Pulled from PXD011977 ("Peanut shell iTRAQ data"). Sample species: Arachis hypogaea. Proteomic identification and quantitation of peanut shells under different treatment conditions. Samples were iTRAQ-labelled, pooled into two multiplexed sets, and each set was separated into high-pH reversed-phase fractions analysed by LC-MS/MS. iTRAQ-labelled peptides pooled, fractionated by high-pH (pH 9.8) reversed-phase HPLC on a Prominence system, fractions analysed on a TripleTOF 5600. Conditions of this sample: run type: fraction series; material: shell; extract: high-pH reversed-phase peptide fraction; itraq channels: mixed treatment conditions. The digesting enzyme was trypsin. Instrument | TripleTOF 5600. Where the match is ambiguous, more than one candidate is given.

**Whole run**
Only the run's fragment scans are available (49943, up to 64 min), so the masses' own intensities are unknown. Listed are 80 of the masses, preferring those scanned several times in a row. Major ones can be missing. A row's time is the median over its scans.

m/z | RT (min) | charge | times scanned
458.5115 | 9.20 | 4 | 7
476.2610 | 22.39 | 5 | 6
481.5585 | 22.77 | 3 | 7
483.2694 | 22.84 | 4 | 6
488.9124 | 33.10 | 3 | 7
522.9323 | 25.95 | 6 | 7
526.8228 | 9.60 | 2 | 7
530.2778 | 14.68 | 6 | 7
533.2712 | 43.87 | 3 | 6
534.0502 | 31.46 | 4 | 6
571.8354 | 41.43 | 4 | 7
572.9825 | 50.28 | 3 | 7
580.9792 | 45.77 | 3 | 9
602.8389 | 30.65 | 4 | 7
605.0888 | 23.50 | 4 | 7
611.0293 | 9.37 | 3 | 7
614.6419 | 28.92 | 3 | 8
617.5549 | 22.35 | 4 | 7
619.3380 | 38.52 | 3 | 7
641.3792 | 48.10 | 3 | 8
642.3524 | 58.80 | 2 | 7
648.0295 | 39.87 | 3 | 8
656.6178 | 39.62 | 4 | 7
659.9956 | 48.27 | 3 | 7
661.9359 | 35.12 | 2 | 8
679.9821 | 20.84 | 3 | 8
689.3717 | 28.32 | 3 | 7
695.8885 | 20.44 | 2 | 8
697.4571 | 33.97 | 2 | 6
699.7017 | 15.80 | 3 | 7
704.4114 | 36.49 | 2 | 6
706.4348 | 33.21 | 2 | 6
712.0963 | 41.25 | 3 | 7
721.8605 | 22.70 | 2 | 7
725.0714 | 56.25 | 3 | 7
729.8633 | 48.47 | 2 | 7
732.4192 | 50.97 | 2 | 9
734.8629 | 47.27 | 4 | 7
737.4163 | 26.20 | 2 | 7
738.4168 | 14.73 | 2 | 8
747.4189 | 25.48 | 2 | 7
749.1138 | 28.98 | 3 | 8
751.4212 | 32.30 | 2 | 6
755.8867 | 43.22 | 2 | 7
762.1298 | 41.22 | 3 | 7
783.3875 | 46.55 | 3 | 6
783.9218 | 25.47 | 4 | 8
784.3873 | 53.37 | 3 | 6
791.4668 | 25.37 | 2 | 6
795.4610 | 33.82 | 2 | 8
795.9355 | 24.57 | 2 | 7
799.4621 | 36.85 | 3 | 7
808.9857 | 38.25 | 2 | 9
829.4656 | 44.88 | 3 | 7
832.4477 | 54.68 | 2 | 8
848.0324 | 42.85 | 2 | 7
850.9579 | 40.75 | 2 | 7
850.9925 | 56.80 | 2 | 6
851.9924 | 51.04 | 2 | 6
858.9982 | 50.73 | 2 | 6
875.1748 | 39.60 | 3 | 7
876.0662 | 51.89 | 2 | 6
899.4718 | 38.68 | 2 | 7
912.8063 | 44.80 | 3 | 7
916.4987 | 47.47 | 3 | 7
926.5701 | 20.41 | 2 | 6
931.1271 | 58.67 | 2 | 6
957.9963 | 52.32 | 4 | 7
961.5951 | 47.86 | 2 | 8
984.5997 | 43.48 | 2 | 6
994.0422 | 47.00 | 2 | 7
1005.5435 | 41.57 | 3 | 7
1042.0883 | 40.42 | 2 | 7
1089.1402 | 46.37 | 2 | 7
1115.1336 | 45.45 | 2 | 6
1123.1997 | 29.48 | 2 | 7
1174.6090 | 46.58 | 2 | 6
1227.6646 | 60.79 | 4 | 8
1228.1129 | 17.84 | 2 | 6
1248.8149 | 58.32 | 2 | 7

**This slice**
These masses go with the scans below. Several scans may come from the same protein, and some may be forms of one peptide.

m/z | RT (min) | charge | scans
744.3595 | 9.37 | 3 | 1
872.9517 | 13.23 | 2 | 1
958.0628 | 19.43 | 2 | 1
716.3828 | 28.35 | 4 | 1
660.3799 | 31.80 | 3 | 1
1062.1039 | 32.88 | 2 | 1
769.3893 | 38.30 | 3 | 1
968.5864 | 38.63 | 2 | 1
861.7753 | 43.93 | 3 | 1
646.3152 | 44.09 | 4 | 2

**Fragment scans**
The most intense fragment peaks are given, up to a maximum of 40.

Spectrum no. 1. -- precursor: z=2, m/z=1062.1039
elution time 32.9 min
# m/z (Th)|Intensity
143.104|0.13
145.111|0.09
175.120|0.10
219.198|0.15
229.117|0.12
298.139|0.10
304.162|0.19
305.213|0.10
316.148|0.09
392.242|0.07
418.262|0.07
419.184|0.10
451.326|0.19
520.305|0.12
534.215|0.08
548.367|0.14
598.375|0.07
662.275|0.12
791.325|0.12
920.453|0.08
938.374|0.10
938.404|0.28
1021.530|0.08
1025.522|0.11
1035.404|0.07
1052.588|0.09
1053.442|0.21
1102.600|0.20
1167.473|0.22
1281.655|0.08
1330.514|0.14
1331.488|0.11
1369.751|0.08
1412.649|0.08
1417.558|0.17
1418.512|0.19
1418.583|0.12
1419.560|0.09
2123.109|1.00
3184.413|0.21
Explained peaks:
- y_1+, 451.33
- y_2+, 598.38
- y_6+, 1102.60
- b_1+, 392.24
- b_2+, 520.31
- b_7+, 1021.53
- b_9+, 1281.66
- tag ion, 305.21
Assignment: (itraq8)-SQIETGTPYMLFK(itraq8) (90%)
Protein: Ribonucleoside-diphosphate reductase (Ahy_B03g063582, A0A444ZXS7)

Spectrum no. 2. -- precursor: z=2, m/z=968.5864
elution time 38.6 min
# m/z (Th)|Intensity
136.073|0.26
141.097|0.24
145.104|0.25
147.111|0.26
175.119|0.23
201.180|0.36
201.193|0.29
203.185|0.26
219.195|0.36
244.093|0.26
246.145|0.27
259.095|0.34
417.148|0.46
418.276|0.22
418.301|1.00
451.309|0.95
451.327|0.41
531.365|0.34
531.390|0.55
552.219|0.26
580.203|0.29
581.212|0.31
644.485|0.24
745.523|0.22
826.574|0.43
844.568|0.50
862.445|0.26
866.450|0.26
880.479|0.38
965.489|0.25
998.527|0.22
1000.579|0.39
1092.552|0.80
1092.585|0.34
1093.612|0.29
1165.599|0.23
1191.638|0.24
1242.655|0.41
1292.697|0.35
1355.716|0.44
Explained peaks:
- y_1+, 451.31
- y_4+, 880.48
- y_6+, 1092.55
- y_7+, 1191.64
- y_8+, 1292.70
- b_1+, 418.30
- b_2+, 531.39
- b_4+, 745.52
- b_5+, 844.57
- b_5-H2O+, 826.57
Assignment: (itraq8)-LILTVPDQWDK(itraq8) (99%)
Protein: 4-coumarate--CoA ligase (Ahy_B08g094024, A0A444Y7M1)

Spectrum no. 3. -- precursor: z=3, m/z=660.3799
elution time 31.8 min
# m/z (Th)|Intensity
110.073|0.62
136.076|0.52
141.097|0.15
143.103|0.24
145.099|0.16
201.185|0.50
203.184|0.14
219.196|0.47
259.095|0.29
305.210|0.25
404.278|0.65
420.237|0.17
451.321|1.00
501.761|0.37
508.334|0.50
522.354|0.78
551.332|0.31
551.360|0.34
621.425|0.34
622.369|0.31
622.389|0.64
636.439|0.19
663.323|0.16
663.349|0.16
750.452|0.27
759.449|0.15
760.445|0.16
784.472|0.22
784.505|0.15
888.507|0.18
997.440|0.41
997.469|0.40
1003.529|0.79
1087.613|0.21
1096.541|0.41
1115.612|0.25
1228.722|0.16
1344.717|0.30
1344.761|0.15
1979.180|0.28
Explained peaks:
- y_1+, 451.32
- y_2+, 508.33
- y_3+, 621.43
- y_4+, 784.47
- b_1+, 420.24
- b_3+, 663.35
- b_6+, 997.47
- b_7+, 1096.54
- immonium Y, 136.08
Assignment: (itraq8)-DGWYGNVVYLGK(itraq8) (95%)
Protein: histone deacetylase (Ahy_A01g000209, A0A445EJK7)

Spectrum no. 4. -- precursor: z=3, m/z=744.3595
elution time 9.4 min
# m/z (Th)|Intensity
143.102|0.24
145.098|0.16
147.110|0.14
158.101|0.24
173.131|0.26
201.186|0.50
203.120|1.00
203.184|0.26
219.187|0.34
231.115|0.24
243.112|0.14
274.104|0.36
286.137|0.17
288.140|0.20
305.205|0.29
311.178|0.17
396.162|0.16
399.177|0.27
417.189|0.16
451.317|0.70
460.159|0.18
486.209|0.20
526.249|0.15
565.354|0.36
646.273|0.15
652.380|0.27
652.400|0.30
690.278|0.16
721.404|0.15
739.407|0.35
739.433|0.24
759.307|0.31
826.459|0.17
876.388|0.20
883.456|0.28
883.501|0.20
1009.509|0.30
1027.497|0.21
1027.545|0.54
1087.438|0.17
Explained peaks:
- y_1+, 451.32
- y_2+, 565.35
- y_3+, 652.40
- y_4+, 739.43
- y_5+, 826.46
- y_8+, 1027.55
- b_2+, 231.12
- b_3+, 288.14
- b_7+, 690.28
- b_9+, 876.39
- y_4-H2O+, 721.40
- y_8-H2O+, 1009.51
- b_4-H2O+, 399.18
- b_5-H2O+, 486.21
- b_8-H2O+, 759.31
- a_2+, 203.12
- internal-GES, 274.10
Assignment: MVGESADSVGATVGSGSSSNK(itraq8) (99%)
Protein: UVR domain-containing protein (Ahy_B03g063911, A0A444ZYU1)

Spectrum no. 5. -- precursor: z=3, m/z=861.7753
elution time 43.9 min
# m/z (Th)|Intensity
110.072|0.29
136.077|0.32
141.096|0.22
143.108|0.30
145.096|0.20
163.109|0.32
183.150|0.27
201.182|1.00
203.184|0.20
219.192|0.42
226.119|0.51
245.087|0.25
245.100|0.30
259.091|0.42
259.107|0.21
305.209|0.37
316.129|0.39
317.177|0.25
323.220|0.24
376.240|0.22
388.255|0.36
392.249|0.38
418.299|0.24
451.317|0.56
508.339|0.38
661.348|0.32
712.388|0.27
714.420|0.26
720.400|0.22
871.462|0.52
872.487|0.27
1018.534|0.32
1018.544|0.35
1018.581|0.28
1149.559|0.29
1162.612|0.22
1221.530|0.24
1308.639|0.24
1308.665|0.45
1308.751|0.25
Explained peaks:
- y_1+, 451.32
- y_3+, 712.39
- y_7+, 1221.53
- b_1+, 392.25
- b_4+, 661.35
- b_6+, 871.46
- b_7+, 1018.54
- immonium Y, 136.08
- tag ion, 305.21
Assignment: (itraq8)-SPDGPIFMVIC(cam)GEYTC(cam)K(itraq8) as its M+1 isotope (55%) or something else (45%)
Protein: Serine protease (Ahy_B05g079241, A0A444Z9A2), if the peptide is right

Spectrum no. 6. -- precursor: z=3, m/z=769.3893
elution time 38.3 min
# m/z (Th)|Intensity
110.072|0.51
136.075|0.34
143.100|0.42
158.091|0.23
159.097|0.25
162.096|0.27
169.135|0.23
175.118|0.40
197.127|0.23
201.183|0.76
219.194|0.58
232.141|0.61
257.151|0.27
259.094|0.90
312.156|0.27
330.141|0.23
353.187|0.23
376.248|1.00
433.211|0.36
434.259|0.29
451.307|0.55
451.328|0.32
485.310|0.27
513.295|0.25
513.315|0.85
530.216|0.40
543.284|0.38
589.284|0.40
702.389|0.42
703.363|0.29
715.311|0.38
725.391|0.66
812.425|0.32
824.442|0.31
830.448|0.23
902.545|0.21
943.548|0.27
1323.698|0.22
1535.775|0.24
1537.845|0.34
Explained peaks:
- y_1+, 175.12
- y_2+, 232.14
- y_5+, 589.28
- y_6+, 702.39
- y_7+, 830.45
- b_1+, 376.25
- b_2+, 513.32
- b_4+, 725.39
- b_5+, 824.44
- b_7++, 543.28
- y_1-NH3+, 158.09
- y_3-NH3+, 330.14
- y_7-H2O+, 812.43
- a_2+, 485.31
- internal-PDV, 312.16
- immonium H, 110.07
Assignment: (itraq8)-AHPDVFNM(ox)MLQILEDGR (50%) or (itraq8)-AHPDVFNMM(ox)LQILEDGR (50%)
Protein: UVR domain-containing protein (Ahy_B03g063911, A0A444ZYU1)

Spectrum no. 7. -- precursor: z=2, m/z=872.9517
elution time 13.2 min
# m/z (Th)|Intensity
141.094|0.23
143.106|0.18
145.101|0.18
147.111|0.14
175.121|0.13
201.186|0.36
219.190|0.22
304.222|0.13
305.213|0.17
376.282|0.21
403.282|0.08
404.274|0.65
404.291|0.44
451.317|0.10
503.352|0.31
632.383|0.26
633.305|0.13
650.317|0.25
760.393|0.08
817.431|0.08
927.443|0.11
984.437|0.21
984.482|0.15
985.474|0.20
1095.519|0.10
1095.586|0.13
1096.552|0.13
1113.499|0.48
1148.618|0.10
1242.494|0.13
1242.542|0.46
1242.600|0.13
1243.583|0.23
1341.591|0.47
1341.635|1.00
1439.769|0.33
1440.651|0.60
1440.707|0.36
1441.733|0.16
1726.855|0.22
Explained peaks:
- y_1+, 175.12
- y_6+, 650.32
- y_8+, 927.44
- y_9+, 984.44
- y_10+, 1113.50
- y_11+, 1242.54
- y_12+, 1341.59
- b_1+, 404.27
- b_2+, 503.35
- b_3+, 632.38
- y_6-NH3+, 633.31
- a_1+, 376.28
- tag ion, 305.21
Assignment: (itraq8)-VVEEGYNPSYGAR (99%)
Protein: UVR domain-containing protein (Ahy_B03g063911, A0A444ZYU1)

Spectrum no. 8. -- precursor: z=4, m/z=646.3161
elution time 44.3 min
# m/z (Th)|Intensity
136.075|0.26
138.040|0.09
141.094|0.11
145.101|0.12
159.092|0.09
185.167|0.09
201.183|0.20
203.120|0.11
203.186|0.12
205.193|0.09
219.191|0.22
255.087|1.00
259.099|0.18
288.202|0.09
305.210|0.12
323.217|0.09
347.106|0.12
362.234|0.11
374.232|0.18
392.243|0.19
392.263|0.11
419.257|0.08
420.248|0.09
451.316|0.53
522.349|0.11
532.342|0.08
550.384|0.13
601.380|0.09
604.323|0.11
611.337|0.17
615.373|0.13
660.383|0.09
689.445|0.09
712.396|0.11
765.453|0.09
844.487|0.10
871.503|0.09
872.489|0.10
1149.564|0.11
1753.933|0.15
Explained peaks:
- y_1+, 451.32
- y_2+, 611.34
- y_3+, 712.40
- b_1+, 392.24
- b_3+, 604.32
- b_8+, 1149.56
- immonium Y, 136.08
- tag ion, 305.21
Assignment: (itraq8)-SPDGPIFMVIC(cam)GEYTC(cam)K(itraq8) (85%) or something else (15%)
Protein: Serine protease (Ahy_B05g079241, A0A444Z9A2)

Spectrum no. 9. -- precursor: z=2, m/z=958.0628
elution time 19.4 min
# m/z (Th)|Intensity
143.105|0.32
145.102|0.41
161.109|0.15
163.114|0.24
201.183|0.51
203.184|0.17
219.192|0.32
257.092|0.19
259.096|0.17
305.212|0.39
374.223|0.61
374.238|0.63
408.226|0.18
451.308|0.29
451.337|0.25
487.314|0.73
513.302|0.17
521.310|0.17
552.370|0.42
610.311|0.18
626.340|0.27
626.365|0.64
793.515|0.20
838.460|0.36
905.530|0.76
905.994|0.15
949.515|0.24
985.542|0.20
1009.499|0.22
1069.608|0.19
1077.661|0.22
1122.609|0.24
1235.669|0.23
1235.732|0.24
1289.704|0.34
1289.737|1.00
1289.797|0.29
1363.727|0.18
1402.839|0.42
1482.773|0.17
Explained peaks:
- y_2+, 552.37
- y_4+, 793.52
- y_7+, 1077.66
- y_9+, 1235.73
- b_5+, 838.46
- b_8+, 1122.61
- b_10+, 1363.73
- tag ion, 305.21
Assignment: (itraq8)-MMLTGAVNQLTK(itraq8) (35%) or something else (65%)
Protein: Tropinone reductase (Ahy_A04g019569, A0A445DG79), if the peptide is right

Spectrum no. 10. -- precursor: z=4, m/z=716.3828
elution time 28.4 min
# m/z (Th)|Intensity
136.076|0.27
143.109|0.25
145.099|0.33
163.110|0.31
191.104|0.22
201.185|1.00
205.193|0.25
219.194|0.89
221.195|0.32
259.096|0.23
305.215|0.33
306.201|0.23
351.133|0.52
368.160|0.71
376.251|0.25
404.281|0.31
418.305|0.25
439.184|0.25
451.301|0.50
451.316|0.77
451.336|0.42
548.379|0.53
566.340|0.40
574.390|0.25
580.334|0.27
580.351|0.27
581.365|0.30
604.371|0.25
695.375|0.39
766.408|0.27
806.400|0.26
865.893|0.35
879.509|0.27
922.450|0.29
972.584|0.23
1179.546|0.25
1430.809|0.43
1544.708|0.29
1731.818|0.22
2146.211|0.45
Explained peaks:
- y_1+, 451.32
- y_2+, 580.35
- b_1+, 404.28
- b_9+, 1179.55
- b_12+, 1544.71
- b_14++, 865.89
Assignment: (itraq8)-VGQGDDSSEHIDGELVLNIEK(itraq8) (90%)
Protein: NAP1-related protein (Ahy_B04g073274, A0A444ZQ09)

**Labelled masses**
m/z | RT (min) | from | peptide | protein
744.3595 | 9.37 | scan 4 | MVGESADSVGATVGSGSSSNK(itraq8) | UVR domain-containing protein (A0A444ZYU1)
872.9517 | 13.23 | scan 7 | (itraq8)-VVEEGYNPSYGAR | UVR domain-containing protein (A0A444ZYU1)
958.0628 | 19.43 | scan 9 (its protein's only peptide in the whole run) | (itraq8)-MMLTGAVNQLTK(itraq8) (only a guess) | Tropinone reductase (A0A445DG79), if the peptide is right (rests on one peptide)
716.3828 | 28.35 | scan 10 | (itraq8)-VGQGDDSSEHIDGELVLNIEK(itraq8) | NAP1-related protein (A0A444ZQ09)
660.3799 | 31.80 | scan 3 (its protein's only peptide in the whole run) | (itraq8)-DGWYGNVVYLGK(itraq8) | histone deacetylase (A0A445EJK7) (rests on one peptide)
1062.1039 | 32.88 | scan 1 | (itraq8)-SQIETGTPYMLFK(itraq8) | Ribonucleoside-diphosphate reductase (A0A444ZXS7)
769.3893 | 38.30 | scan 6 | (itraq8)-AHPDVFNM(ox)MLQILEDGR (site uncertain) | UVR domain-containing protein (A0A444ZYU1)
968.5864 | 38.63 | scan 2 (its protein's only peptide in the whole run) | (itraq8)-LILTVPDQWDK(itraq8) | 4-coumarate--CoA ligase (A0A444Y7M1) (rests on one peptide)
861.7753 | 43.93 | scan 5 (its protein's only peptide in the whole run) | (itraq8)-SPDGPIFMVIC(cam)GEYTC(cam)K(itraq8) as its M+1 isotope (uncertain) | Serine protease (A0A444Z9A2), if the peptide is right (rests on one peptide)
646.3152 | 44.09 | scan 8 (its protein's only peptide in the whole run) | (itraq8)-SPDGPIFMVIC(cam)GEYTC(cam)K(itraq8) | Serine protease (A0A444Z9A2) (rests on one peptide)

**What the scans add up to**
- Scans 4, 6 and 7: 3 peptides of UVR domain-containing protein (Ahy_B03g063911, A0A444ZYU1). These scans cover residues 88-108, 637-653 and 769-781 of its 839 residues.